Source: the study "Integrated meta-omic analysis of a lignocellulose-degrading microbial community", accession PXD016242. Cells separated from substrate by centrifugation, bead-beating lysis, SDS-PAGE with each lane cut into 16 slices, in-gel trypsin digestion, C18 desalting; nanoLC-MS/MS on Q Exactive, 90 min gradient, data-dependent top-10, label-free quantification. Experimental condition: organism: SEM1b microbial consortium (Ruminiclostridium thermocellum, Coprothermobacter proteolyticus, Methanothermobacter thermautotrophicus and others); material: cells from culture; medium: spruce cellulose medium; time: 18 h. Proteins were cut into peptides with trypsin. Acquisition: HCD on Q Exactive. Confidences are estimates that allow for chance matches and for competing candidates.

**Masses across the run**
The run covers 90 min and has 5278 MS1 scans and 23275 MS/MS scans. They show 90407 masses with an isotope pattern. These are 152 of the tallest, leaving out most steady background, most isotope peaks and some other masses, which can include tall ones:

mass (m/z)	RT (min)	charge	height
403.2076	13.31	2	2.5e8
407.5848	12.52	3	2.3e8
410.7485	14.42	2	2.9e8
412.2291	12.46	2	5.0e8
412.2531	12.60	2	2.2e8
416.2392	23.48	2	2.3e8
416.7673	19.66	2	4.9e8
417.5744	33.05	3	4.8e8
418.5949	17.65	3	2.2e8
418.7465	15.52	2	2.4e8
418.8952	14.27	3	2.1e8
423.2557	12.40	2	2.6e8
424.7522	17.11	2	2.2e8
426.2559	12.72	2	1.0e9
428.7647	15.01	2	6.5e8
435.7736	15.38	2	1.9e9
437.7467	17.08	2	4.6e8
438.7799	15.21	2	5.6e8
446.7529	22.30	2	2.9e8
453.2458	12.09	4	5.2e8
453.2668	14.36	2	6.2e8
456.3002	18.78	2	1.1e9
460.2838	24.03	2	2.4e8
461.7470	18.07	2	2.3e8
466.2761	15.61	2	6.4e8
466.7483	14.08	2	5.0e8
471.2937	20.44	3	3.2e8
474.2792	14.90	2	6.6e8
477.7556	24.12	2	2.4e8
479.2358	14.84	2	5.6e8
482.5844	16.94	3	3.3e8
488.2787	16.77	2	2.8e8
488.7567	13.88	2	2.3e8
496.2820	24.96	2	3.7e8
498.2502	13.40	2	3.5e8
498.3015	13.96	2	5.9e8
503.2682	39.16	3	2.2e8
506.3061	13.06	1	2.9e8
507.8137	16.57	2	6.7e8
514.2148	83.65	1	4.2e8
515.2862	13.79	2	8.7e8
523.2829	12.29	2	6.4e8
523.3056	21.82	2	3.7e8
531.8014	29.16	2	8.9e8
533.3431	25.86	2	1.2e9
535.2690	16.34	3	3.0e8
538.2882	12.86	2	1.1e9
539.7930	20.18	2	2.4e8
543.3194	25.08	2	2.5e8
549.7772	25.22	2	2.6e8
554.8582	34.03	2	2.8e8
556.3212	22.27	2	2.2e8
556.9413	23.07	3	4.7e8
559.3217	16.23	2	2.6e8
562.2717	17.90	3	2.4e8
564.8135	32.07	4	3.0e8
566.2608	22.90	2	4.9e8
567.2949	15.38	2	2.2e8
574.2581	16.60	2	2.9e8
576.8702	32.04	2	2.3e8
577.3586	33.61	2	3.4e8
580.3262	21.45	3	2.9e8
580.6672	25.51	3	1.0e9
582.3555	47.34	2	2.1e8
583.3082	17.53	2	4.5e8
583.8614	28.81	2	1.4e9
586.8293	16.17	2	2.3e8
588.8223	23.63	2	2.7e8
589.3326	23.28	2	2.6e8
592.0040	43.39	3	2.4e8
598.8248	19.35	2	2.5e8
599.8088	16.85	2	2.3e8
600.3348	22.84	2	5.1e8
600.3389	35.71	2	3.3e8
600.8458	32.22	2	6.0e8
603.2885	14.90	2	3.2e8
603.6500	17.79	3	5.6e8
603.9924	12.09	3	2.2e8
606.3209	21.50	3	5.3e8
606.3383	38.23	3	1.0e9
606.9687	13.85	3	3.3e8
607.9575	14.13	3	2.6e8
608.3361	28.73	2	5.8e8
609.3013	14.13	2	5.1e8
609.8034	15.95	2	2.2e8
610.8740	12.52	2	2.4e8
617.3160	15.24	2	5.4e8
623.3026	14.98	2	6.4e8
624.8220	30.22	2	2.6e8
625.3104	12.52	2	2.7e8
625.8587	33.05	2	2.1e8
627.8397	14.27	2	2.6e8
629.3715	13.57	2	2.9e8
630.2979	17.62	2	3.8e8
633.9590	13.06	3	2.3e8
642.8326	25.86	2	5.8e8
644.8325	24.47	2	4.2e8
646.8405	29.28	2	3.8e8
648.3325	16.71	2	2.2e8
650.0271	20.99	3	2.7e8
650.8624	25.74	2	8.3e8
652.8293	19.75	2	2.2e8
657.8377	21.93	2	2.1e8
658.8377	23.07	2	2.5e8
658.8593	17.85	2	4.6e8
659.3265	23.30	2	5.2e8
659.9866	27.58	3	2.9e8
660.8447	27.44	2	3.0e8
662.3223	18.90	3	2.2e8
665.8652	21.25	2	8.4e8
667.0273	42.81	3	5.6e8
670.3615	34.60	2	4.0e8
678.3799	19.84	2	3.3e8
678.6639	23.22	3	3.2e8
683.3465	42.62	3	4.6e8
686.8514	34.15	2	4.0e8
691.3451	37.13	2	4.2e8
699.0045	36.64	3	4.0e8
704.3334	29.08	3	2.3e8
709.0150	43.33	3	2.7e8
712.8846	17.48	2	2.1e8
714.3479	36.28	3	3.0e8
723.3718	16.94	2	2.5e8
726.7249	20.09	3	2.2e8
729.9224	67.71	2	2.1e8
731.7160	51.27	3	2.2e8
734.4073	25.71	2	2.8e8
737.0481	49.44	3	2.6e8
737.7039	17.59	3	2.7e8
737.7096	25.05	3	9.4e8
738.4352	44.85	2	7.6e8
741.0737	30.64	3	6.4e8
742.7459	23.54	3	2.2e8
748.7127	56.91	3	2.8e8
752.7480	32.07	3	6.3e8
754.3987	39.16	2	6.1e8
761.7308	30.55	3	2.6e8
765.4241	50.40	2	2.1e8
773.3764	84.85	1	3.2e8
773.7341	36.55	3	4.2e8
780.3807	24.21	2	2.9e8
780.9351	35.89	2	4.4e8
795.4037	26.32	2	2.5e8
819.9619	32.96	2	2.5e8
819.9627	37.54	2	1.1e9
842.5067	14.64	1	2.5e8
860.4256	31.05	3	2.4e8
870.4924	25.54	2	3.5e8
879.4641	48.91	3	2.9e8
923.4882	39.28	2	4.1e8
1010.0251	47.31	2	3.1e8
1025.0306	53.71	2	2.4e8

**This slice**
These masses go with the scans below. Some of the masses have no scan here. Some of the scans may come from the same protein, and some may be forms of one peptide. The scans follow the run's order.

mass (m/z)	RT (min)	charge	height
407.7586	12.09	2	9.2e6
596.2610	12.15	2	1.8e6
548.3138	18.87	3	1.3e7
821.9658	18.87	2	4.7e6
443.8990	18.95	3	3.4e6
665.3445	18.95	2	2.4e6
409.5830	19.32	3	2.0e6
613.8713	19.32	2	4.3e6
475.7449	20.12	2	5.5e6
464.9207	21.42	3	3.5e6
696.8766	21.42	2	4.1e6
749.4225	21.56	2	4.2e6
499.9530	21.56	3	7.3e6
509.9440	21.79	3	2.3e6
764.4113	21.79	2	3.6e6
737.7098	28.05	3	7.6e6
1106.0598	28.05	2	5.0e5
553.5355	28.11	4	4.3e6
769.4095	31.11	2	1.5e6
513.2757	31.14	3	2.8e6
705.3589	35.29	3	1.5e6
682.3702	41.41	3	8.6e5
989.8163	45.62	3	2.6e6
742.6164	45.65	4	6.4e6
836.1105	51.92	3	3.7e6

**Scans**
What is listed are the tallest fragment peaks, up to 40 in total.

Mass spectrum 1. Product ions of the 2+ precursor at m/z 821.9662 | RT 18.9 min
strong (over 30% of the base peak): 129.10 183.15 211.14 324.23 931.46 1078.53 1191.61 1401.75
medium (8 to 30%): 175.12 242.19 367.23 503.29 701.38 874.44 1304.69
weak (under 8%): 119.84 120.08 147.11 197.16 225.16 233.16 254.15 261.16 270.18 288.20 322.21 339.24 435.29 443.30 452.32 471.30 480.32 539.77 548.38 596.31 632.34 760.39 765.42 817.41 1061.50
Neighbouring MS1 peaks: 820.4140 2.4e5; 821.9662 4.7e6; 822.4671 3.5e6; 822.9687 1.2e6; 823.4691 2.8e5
Peptide: LKPIIFGGGQESQLR
Certainty: confident, 99%
Alternative assignments: none found
From: cysteine desulfurase (Cthe_1064, A3DEB7, Acetivibrio thermocellus)
Peaks accounted for: 175.12 y1, 288.20 y2, 503.29 y4, 632.34 y5, 760.39 y6, 817.41 y7, 874.44 y8, 931.46 y9, 1078.53 y10, 539.77 y10^2, 1191.61 y11, 596.31 y11^2, 1304.69 y12, 1401.75 y13, 701.38 y13^2, 765.42 y14^2, 242.19 b2, 339.24 b3, 452.32 b4, 1061.50 y10-NH3, 225.16 b2-NH3, 322.21 b3-NH3, 435.29 b4-NH3, 548.38 b5-NH3, 183.15 internal-PI-CO, 211.14 internal-PI, 233.16 internal-IF-CO, 261.16 internal-IF, 324.23 internal-PII, 471.30 internal-PIIF, 120.08 imm F

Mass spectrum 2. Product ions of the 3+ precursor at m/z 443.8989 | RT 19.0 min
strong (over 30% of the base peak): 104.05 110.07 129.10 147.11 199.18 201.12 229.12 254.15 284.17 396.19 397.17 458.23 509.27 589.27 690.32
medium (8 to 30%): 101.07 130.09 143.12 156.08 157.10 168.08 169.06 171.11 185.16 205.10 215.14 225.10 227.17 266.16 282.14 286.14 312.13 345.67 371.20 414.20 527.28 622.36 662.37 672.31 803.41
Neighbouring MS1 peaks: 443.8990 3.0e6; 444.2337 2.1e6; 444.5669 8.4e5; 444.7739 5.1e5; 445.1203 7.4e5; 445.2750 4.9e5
Peptide: QGIDLLTMSSHK
Certainty: confident, 99%
Alternative assignments: none found
From: cysteine desulfurase (Cthe_1064, A3DEB7, Acetivibrio thermocellus)
Peaks accounted for: 147.11 y1, 284.17 y2, 371.20 y3, 458.23 y4, 589.27 y5, 690.32 y6, 345.67 y6^2, 803.41 y7, 414.20 b4, 527.28 b5, 129.10 y1-H2O, 130.09 y1-NH3, 266.16 y2-H2O, 286.14 y5-H2O^2, 672.31 y6-H2O, 168.08 b2-H2O, 169.06 b2-NH3, 282.14 b3-NH3, 396.19 b4-H2O, 397.17 b4-NH3, 509.27 b5-H2O, 622.36 b6-H2O, 101.07 a1, 143.12 internal-GI-CO, 171.11 internal-GI, 199.18 internal-LL-CO, 201.12 internal-ID-CO, 215.14 internal-LT, 225.10 internal-SH, 227.17 internal-LL, 229.12 internal-ID, 312.13 internal-SSH, 104.05 imm M, 110.07 imm H

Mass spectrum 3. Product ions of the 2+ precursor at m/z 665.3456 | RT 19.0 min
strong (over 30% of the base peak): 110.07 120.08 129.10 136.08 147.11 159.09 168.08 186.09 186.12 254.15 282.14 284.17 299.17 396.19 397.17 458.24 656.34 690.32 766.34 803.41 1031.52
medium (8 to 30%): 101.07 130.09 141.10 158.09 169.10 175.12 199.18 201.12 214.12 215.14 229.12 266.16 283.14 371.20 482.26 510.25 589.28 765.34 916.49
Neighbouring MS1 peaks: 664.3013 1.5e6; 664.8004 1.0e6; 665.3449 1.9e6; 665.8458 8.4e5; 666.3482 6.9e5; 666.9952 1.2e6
Same neutral mass as scan 2, at another charge and at about the same time. The peaks in common include scan 2's y1, y2, y3, y4, y5, y6 and y7.
Peptide: QGIDLLTMSSHK
Certainty: confident, 99%
Alternative assignments: none found
From: cysteine desulfurase (Cthe_1064, A3DEB7, Acetivibrio thermocellus)
Peaks accounted for: 147.11 y1, 284.17 y2, 371.20 y3, 458.24 y4, 589.28 y5, 690.32 y6, 803.41 y7, 916.49 y8, 1031.52 y9, 186.09 b2, 299.17 b3, 129.10 y1-H2O, 130.09 y1-NH3, 266.16 y2-H2O, 168.08 b2-H2O, 282.14 b3-NH3, 396.19 b4-H2O, 397.17 b4-NH3, 510.25 b5-NH3, 101.07 a1, 158.09 a2, 656.34 p-H2O^2, 201.12 internal-ID-CO, 215.14 internal-LT, 229.12 internal-ID, 110.07 imm H

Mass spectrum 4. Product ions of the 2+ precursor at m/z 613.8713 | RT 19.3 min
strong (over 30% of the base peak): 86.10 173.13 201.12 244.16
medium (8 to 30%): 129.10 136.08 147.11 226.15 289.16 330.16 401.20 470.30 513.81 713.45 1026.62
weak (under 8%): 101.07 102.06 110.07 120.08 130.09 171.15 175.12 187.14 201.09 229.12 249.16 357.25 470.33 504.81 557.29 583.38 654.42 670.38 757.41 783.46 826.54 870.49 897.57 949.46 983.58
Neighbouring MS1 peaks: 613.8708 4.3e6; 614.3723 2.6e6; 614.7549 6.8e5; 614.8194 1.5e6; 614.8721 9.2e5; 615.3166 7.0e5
Peptide: TVEAIKDILPK
Certainty: confident, 99%
Alternative assignments: none found
From: cysteine desulfurase (Cthe_1064, A3DEB7, Acetivibrio thermocellus)
Peaks accounted for: 147.11 y1, 244.16 y2, 357.25 y3, 470.33 y4, 713.45 y6, 826.54 y7, 897.57 y8, 1026.62 y9, 513.81 y9^2, 201.12 b2, 330.16 b3, 401.20 b4, 757.41 b7, 870.49 b8, 983.58 b9, 129.10 y1-H2O, 130.09 y1-NH3, 226.15 y2-H2O, 504.81 y9-H2O^2, 173.13 a2, 201.09 internal-EA, 229.12 internal-VE, 470.30 internal-IKDI, 86.10 imm L/I, 102.06 imm E

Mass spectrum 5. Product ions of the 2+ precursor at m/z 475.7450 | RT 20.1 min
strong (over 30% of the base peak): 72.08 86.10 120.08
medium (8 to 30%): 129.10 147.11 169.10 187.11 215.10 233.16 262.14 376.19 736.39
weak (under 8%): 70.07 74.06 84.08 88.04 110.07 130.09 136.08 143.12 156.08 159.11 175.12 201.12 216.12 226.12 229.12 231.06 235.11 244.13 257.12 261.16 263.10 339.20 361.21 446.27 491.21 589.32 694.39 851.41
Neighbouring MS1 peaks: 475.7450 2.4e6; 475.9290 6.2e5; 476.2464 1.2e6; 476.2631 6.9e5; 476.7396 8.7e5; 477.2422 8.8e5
Peptide: VDFIDVDK
Certainty: confident, 99%
Alternative assignments: none found
From: cysteine desulfurase (Cthe_1064, A3DEB7, Acetivibrio thermocellus)
Peaks accounted for: 147.11 y1, 262.14 y2, 361.21 y3, 589.32 y5, 736.39 y6, 851.41 y7, 215.10 b2, 129.10 y1-H2O, 130.09 y1-NH3, 244.13 y2-H2O, 187.11 a2, 201.12 internal-ID-CO, 229.12 internal-ID, 233.16 internal-FI-CO, 235.11 internal-DF-CO, 261.16 internal-FI, 263.10 internal-DF, 376.19 internal-DFI, 491.21 internal-DFID, 72.08 imm V, 84.08 imm K-NH3, 86.10 imm L/I, 88.04 imm D, 120.08 imm F

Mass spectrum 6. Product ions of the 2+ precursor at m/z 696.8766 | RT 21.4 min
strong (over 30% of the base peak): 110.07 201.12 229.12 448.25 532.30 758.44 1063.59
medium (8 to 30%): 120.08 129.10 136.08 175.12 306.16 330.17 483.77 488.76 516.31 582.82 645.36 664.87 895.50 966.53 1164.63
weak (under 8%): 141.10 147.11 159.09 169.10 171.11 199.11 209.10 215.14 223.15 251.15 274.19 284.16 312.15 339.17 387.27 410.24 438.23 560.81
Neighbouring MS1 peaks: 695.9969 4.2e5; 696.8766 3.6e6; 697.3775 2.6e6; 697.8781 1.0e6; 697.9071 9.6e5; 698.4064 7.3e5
Peptide: DITPAHIEEIVR
Certainty: confident, 99%
Alternative assignments: none found
From: Pyruvate synthase subunit PorA (porA, P56810, Methanothermobacter thermautotrophicus)
Peaks accounted for: 175.12 y1, 274.19 y2, 387.27 y3, 516.31 y4, 645.36 y5, 758.44 y6, 895.50 y7, 448.25 y7^2, 966.53 y8, 483.77 y8^2, 1063.59 y9, 532.30 y9^2, 1164.63 y10, 582.82 y10^2, 229.12 b2, 330.17 b3, 312.15 b3-H2O, 201.12 a2, 141.10 internal-PA-CO, 169.10 internal-PA, 171.11 internal-TP-CO, 199.11 internal-TP, 209.10 internal-AH, 215.14 internal-IT, 223.15 internal-HI-CO, 251.15 internal-HI, 306.16 internal-PAH, 110.07 imm H

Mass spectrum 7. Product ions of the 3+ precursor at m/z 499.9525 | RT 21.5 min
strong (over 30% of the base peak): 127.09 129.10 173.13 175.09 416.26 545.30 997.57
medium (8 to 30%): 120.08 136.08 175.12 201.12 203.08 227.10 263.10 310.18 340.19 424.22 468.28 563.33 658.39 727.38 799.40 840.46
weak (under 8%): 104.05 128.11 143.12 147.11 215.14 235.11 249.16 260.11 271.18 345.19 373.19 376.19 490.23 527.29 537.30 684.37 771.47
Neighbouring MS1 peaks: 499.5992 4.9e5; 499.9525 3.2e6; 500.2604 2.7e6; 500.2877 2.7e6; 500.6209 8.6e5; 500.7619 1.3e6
Peptide: AMGIKPEIIEGAIR
Certainty: confident, 99%
Alternative assignments: none found
From: cysteine desulfurase (Cthe_1064, A3DEB7, Acetivibrio thermocellus)
Peaks accounted for: 175.12 y1, 416.26 y4, 545.30 y5, 658.39 y6, 771.47 y7, 997.57 y9, 563.33 y10^2, 203.08 b2, 260.11 b3, 373.19 b4, 727.38 b7, 840.46 b8, 271.18 y2-NH3, 527.29 y5-H2O, 175.09 a2, 345.19 a4, 340.19 internal-PEI, 468.28 internal-IKPE, 104.05 imm M

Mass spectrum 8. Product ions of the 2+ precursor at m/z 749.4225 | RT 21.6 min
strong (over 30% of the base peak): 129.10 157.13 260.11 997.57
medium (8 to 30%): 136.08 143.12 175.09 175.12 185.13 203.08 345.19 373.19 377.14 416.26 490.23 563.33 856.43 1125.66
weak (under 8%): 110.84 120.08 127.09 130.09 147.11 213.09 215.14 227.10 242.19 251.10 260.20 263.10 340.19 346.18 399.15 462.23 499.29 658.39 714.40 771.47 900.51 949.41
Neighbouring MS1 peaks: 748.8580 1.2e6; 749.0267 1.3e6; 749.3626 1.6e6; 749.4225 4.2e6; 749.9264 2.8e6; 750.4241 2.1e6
The same neutral mass as scan 7, in a different charge state and at about the same time. Shared peaks include scan 7's b3, b4, y1, y4, y6, y7, y9 and y10^2.
Peptide: AMGIKPEIIEGAIR
Certainty: probable, 90%
Alternative assignments: none found
From: cysteine desulfurase (Cthe_1064, A3DEB7, Acetivibrio thermocellus)
Peaks accounted for: 175.12 y1, 416.26 y4, 658.39 y6, 771.47 y7, 900.51 y8, 997.57 y9, 499.29 y9^2, 1125.66 y10, 563.33 y10^2, 203.08 b2, 260.11 b3, 373.19 b4, 175.09 a2, 345.19 a4, 157.13 internal-AI-CO, 185.13 internal-AI, 227.10 internal-PE, 242.19 internal-IK, 340.19 internal-PEI

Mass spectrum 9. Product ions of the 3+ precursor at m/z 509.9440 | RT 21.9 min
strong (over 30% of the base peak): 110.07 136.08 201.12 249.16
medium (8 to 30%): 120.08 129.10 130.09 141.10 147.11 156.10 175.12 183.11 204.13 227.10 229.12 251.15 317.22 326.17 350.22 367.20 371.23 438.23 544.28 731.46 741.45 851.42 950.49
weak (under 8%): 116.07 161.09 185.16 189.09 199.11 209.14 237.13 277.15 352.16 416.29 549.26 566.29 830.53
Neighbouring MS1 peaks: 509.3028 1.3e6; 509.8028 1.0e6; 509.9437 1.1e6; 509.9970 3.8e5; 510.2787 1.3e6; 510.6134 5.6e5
Peptide: DIVLHVDAVQAYGK
Certainty: confident, 99%
Alternative assignments: none found
From: cysteine desulfurase (Cthe_1064, A3DEB7, Acetivibrio thermocellus)
Peaks accounted for: 147.11 y1, 204.13 y2, 367.20 y3, 438.23 y4, 566.29 y5, 851.42 y8, 950.49 y9, 544.28 y10^2, 229.12 b2, 129.10 y1-H2O, 130.09 y1-NH3, 549.26 y5-NH3, 201.12 a2, 209.14 internal-HV-CO, 237.13 internal-HV, 251.15 internal-LH, 350.22 internal-VLH, 352.16 internal-HVD, 110.07 imm H, 136.08 imm Y

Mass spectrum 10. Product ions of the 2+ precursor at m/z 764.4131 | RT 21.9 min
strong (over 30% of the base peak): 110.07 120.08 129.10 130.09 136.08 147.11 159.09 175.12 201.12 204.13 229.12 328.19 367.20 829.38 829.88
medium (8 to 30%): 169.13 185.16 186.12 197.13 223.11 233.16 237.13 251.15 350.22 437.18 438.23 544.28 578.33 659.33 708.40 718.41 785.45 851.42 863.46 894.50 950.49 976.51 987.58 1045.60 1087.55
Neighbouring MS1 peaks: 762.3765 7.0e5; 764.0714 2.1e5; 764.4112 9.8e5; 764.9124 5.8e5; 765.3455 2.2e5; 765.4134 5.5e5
Same neutral mass as scan 9, at another charge and at about the same time. The peaks in common include that scan's b2, y1, y2, y3, y4, y8, y9 and y10^2.
Peptide: DIVLHVDAVQAYGK
Certainty: confident, 99%
Alternative assignments: none found
From: cysteine desulfurase (Cthe_1064, A3DEB7, Acetivibrio thermocellus)
Peaks accounted for: 147.11 y1, 204.13 y2, 367.20 y3, 438.23 y4, 851.42 y8, 950.49 y9, 1087.55 y10, 544.28 y10^2, 229.12 b2, 328.19 b3, 578.33 b5, 863.46 b8, 129.10 y1-H2O, 130.09 y1-NH3, 186.12 y2-H2O, 201.12 a2, 237.13 internal-HV, 251.15 internal-LH, 350.22 internal-VLH, 110.07 imm H, 136.08 imm Y

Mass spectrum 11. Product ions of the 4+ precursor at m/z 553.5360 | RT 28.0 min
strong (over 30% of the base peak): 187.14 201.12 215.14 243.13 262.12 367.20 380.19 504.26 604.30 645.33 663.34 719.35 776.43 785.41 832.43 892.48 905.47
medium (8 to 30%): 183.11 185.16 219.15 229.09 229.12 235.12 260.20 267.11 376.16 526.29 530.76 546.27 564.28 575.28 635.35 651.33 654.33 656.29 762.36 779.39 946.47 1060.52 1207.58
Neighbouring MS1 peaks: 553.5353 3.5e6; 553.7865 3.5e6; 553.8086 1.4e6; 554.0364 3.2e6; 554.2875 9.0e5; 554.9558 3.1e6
Peptide: IEHPSVLEVFNNLSQHGYK
Certainty: confident, 99%
Alternative assignments: none found
From: cysteine desulfurase (Cthe_1064, A3DEB7, Acetivibrio thermocellus)
Peaks accounted for: 367.20 y3, 504.26 y4, 719.35 y6, 832.43 y7, 946.47 y8, 1060.52 y9, 530.76 y9^2, 1207.58 y10, 604.30 y10^2, 243.13 b2, 380.19 b3, 564.28 b5, 663.34 b6, 776.43 b7, 905.47 b8, 546.27 b5-H2O, 645.33 b6-H2O, 215.14 a2, 635.35 a6, 183.11 internal-LS-H2O, 201.12 internal-LS, 229.09 internal-NN, 229.12 internal-EV, 235.12 internal-HP, 262.12 internal-FN, 267.11 internal-EH, 376.16 internal-FNN, 526.29 internal-PSVLE

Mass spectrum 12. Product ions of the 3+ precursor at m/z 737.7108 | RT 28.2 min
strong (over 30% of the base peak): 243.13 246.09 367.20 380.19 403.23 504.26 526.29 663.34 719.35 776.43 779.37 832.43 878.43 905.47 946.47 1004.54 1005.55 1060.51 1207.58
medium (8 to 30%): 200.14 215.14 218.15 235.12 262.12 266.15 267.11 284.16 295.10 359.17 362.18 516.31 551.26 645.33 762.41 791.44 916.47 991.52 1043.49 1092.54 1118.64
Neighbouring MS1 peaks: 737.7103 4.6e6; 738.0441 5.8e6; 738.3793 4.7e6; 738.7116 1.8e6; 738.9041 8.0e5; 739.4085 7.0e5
Same neutral mass as scan 11, at another charge and at about the same time. Shared peaks include that scan's b8, y3, y4, y6, y7, y8, y9 and y10.
Peptide: IEHPSVLEVFNNLSQHGYK
Certainty: confident, 99%
Alternative assignments: none found
From: cysteine desulfurase (Cthe_1064, A3DEB7, Acetivibrio thermocellus)
Peaks accounted for: 367.20 y3, 504.26 y4, 719.35 y6, 832.43 y7, 946.47 y8, 1060.51 y9, 1207.58 y10, 916.47 y16^2, 243.13 b2, 380.19 b3, 776.43 b7, 905.47 b8, 1004.54 b9, 1043.49 y9-NH3, 362.18 b3-H2O, 645.33 b6-H2O, 215.14 a2, 235.12 internal-HP, 262.12 internal-FN, 266.15 internal-PSV-H2O, 267.11 internal-EH, 284.16 internal-PSV, 526.29 internal-PSVLE, 1005.55 b9+i

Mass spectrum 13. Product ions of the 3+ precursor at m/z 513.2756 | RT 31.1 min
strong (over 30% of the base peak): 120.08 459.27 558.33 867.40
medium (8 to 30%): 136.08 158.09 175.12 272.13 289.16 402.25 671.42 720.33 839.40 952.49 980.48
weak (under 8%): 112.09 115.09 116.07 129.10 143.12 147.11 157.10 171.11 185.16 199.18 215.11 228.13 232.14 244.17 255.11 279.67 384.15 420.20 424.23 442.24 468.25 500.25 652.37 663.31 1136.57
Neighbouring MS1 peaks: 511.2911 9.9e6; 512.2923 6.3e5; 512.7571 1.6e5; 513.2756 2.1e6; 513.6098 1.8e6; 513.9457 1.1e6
Peptide: DREVYGFIVGLGGR
Certainty: confident, 99%
Alternative assignments: none found
From: Pyruvate synthase subunit PorA (porA, P56810, Methanothermobacter thermautotrophicus)
Peaks accounted for: 175.12 y1, 232.14 y2, 289.16 y3, 402.25 y4, 459.27 y5, 558.33 y6, 279.67 y6^2, 671.42 y7, 272.13 b2, 500.25 b4, 663.31 b5, 720.33 b6, 867.40 b7, 980.48 b8, 1136.57 b10, 158.09 y1-NH3, 215.11 y2-NH3, 442.24 y5-NH3, 255.11 b2-NH3, 384.15 b3-NH3, 839.40 a7, 952.49 a8, 129.10 internal-VG-CO, 143.12 internal-GL-CO, 157.10 internal-VG, 171.11 internal-GL, 228.13 internal-GLG, 112.09 imm R-NH3, 120.08 imm F, 136.08 imm Y

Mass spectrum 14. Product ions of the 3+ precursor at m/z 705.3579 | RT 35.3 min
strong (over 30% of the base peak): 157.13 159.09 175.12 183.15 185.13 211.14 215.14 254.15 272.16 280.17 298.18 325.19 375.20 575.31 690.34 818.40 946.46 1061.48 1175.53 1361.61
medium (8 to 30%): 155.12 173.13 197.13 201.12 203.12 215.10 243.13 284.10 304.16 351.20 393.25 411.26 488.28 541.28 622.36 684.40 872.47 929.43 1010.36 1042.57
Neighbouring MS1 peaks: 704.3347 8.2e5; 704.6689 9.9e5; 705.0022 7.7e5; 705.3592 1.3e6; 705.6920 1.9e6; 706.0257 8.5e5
Peptide: ALSAPLSIWNDQQDSIAER
Certainty: confident, 99%
Alternative assignments: none found
From: Pyruvate synthase subunit PorA (porA, P56810, Methanothermobacter thermautotrophicus)
Peaks accounted for: 175.12 y1, 304.16 y2, 375.20 y3, 488.28 y4, 575.31 y5, 690.34 y6, 818.40 y7, 946.46 y8, 1061.48 y9, 1175.53 y10, 1361.61 y11, 185.13 b2, 272.16 b3, 929.43 y8-NH3, 254.15 b3-H2O, 325.19 b4-H2O, 622.36 b7-H2O, 157.13 a2, 173.13 internal-LS-CO, 183.15 internal-PL-CO, 201.12 internal-LS, 211.14 internal-PL, 280.17 internal-PLS-H2O, 298.18 internal-PLS, 411.26 internal-PLSI, 159.09 imm W

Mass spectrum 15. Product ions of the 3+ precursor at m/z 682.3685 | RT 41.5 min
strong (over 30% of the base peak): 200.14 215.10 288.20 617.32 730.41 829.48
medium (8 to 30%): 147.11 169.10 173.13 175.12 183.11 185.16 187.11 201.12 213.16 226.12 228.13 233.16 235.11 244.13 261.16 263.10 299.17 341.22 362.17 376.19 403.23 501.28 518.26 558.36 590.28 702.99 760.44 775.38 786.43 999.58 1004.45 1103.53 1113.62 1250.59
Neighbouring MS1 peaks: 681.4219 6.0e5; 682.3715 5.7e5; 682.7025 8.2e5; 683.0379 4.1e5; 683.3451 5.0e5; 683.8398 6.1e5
Peptide: VDFIDVDKNGIVIVDDLR
Certainty: confident, 99%
Alternative assignments: none found
From: cysteine desulfurase (Cthe_1064, A3DEB7, Acetivibrio thermocellus)
Peaks accounted for: 175.12 y1, 288.20 y2, 403.23 y3, 518.26 y4, 617.32 y5, 730.41 y6, 829.48 y7, 999.58 y9, 1113.62 y10, 215.10 b2, 362.17 b3, 590.28 b5, 1103.53 b10, 187.11 a2, 185.16 internal-IV-CO, 213.16 internal-IV, 233.16 internal-FI-CO, 235.11 internal-DF-CO, 244.13 internal-DK, 261.16 internal-FI, 263.10 internal-DF, 376.19 internal-DFI

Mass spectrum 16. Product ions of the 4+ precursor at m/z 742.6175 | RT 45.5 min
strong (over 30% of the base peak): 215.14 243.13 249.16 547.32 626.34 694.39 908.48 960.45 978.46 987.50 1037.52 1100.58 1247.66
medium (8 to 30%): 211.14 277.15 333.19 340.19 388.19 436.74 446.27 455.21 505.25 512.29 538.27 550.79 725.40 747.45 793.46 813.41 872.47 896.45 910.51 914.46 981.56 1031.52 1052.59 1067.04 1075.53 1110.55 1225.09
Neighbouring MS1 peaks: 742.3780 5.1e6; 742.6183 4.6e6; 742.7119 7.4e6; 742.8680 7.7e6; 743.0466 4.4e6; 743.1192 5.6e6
Peptide: EIYLDNSATTRPYDEVIDFVNHISR
Certainty: probable, 90%
Alternative assignments: none found
From: cysteine desulfurase (Cthe_1064, A3DEB7, Acetivibrio thermocellus)
Peaks accounted for: 512.29 y4, 626.34 y5, 725.40 y6, 872.47 y7, 436.74 y7^2, 987.50 y8, 1100.58 y9, 550.79 y9^2, 1031.52 y17^2, 1067.04 y18^2, 1110.55 y19^2, 1225.09 y21^2, 243.13 b2, 388.19 b3-H2O, 215.14 a2

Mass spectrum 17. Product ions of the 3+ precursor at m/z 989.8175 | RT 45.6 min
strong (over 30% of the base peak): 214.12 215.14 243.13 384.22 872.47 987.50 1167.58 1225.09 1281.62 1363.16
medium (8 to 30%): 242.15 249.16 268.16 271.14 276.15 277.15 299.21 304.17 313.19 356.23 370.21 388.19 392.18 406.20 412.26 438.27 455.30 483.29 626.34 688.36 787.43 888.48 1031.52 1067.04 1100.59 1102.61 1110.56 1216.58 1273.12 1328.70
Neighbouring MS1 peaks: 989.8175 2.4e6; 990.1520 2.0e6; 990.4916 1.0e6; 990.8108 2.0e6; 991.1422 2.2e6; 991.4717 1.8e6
The same neutral mass as scan 16, at another charge and at about the same time. Recurring here: scan 16's y5, y7, y8, y9, y17^2, y18^2, y19^2 and y21^2.
Peptide: EIYLDNSATTRPYDEVIDFVNHISR
Certainty: confident, 99%
Alternative assignments: none found
From: cysteine desulfurase (Cthe_1064, A3DEB7, Acetivibrio thermocellus)
Peaks accounted for: 626.34 y5, 872.47 y7, 987.50 y8, 1100.59 y9, 1328.70 y11, 1031.52 y17^2, 1067.04 y18^2, 1110.56 y19^2, 1167.58 y20^2, 1225.09 y21^2, 1281.62 y22^2, 1363.16 y23^2, 243.13 b2, 406.20 b3, 1216.58 y21-NH3^2, 1273.12 y22-NH3^2, 388.19 b3-H2O, 215.14 a2, 214.12 internal-VN, 249.16 internal-IY-CO, 277.15 internal-IY, 392.18 internal-YLD

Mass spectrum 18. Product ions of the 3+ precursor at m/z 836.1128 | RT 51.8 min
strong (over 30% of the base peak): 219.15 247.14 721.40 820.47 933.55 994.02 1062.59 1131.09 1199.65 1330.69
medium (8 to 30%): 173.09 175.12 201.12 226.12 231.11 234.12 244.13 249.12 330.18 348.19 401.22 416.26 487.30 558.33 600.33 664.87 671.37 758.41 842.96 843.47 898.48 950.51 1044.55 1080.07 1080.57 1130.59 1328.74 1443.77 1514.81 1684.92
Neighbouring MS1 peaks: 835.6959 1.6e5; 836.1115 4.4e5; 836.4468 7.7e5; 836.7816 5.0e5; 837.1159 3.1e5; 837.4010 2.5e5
Peptide: VFTATSSQGLALMHEIVYAAAGLR
Certainty: confident, 99%
Alternative assignments: none found
From: Pyruvate synthase subunit PorA (porA, P56810, Methanothermobacter thermautotrophicus)
Peaks accounted for: 175.12 y1, 416.26 y4, 487.30 y5, 558.33 y6, 721.40 y7, 820.47 y8, 933.55 y9, 1062.59 y10, 1199.65 y11, 600.33 y11^2, 1330.69 y12, 1443.77 y13, 1514.81 y14, 1684.92 y16, 842.96 y16^2, 950.51 y18^2, 994.02 y19^2, 1044.55 y20^2, 1080.07 y21^2, 1130.59 y22^2, 247.14 b2, 348.19 b3, 898.48 y17-NH3^2, 330.18 b3-H2O, 401.22 b4-H2O, 219.15 a2, 173.09 internal-TA, 231.11 internal-FT-H2O, 249.12 internal-FT, 843.47 y16^2+i, 1080.57 y21^2+i, 1131.09 y22^2+i

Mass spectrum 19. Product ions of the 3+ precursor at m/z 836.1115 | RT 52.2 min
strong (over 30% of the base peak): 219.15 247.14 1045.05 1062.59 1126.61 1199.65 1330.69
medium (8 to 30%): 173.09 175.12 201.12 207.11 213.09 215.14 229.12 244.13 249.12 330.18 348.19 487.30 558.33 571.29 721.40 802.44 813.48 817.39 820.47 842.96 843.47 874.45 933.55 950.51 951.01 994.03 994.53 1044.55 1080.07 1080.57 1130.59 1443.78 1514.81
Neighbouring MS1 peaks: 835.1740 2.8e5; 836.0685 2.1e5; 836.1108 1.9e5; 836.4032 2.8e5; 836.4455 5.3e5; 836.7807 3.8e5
The same precursor as scan 18 and at about the same time. Shared peaks include that scan's y13, y14, y16^2, y18^2, y19^2, y20^2, y21^2 and y22^2.
Peptide: VFTATSSQGLALMHEIVYAAAGLR
Certainty: confident, 99%
Alternative assignments: none found
From: Pyruvate synthase subunit PorA (porA, P56810, Methanothermobacter thermautotrophicus)
Peaks accounted for: 175.12 y1, 487.30 y5, 558.33 y6, 721.40 y7, 820.47 y8, 933.55 y9, 1062.59 y10, 1199.65 y11, 1330.69 y12, 1443.78 y13, 1514.81 y14, 842.96 y16^2, 950.51 y18^2, 994.03 y19^2, 1044.55 y20^2, 1080.07 y21^2, 1130.59 y22^2, 247.14 b2, 348.19 b3, 330.18 b3-H2O, 219.15 a2, 173.09 internal-TA, 249.12 internal-FT, 843.47 y16^2+i, 951.01 y18^2+i, 994.53 y19^2+i, 1045.05 y20^2+i, 1080.57 y21^2+i

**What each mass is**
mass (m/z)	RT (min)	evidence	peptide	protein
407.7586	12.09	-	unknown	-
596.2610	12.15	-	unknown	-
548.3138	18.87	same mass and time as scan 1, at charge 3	LKPIIFGGGQESQLR	cysteine desulfurase (A3DEB7)
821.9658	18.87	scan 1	LKPIIFGGGQESQLR	cysteine desulfurase (A3DEB7)
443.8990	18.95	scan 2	QGIDLLTMSSHK	cysteine desulfurase (A3DEB7)
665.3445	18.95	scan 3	QGIDLLTMSSHK	cysteine desulfurase (A3DEB7)
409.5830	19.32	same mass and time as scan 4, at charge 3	TVEAIKDILPK	cysteine desulfurase (A3DEB7)
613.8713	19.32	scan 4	TVEAIKDILPK	cysteine desulfurase (A3DEB7)
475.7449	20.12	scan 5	VDFIDVDK	cysteine desulfurase (A3DEB7)
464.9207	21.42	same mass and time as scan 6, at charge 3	DITPAHIEEIVR	porA
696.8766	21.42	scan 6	DITPAHIEEIVR	porA
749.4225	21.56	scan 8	AMGIKPEIIEGAIR	cysteine desulfurase (A3DEB7)
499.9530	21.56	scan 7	AMGIKPEIIEGAIR	cysteine desulfurase (A3DEB7)
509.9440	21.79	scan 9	DIVLHVDAVQAYGK	cysteine desulfurase (A3DEB7)
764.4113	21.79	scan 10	DIVLHVDAVQAYGK	cysteine desulfurase (A3DEB7)
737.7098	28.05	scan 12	IEHPSVLEVFNNLSQHGYK	cysteine desulfurase (A3DEB7)
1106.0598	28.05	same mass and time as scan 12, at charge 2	IEHPSVLEVFNNLSQHGYK	cysteine desulfurase (A3DEB7)
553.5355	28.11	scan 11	IEHPSVLEVFNNLSQHGYK	cysteine desulfurase (A3DEB7)
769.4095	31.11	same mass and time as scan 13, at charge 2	DREVYGFIVGLGGR	porA
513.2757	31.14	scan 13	DREVYGFIVGLGGR	porA
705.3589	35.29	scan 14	ALSAPLSIWNDQQDSIAER	porA
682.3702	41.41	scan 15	VDFIDVDKNGIVIVDDLR	cysteine desulfurase (A3DEB7)
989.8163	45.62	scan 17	EIYLDNSATTRPYDEVIDFVNHISR	cysteine desulfurase (A3DEB7)
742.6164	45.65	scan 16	EIYLDNSATTRPYDEVIDFVNHISR	cysteine desulfurase (A3DEB7)
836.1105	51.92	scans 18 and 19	VFTATSSQGLALMHEIVYAAAGLR	porA

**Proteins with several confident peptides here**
- Scans 1, 2, 3, 4, 5, 7, 8, 9, 10, 11, 12, 15, 16 and 17: 9 peptides of cysteine desulfurase (Cthe_1064, A3DEB7, Acetivibrio thermocellus). These scans cover residues 4-28, 99-135, 173-186, 194-205, 223-237, 340-353 and 368-378 of its 387 residues.
- Scans 6, 13, 14, 18 and 19: 4 peptides of Pyruvate synthase subunit PorA (porA, P56810, Methanothermobacter thermautotrophicus). These scans cover residues 75-98, 109-127 and 339-364 of its 383 residues.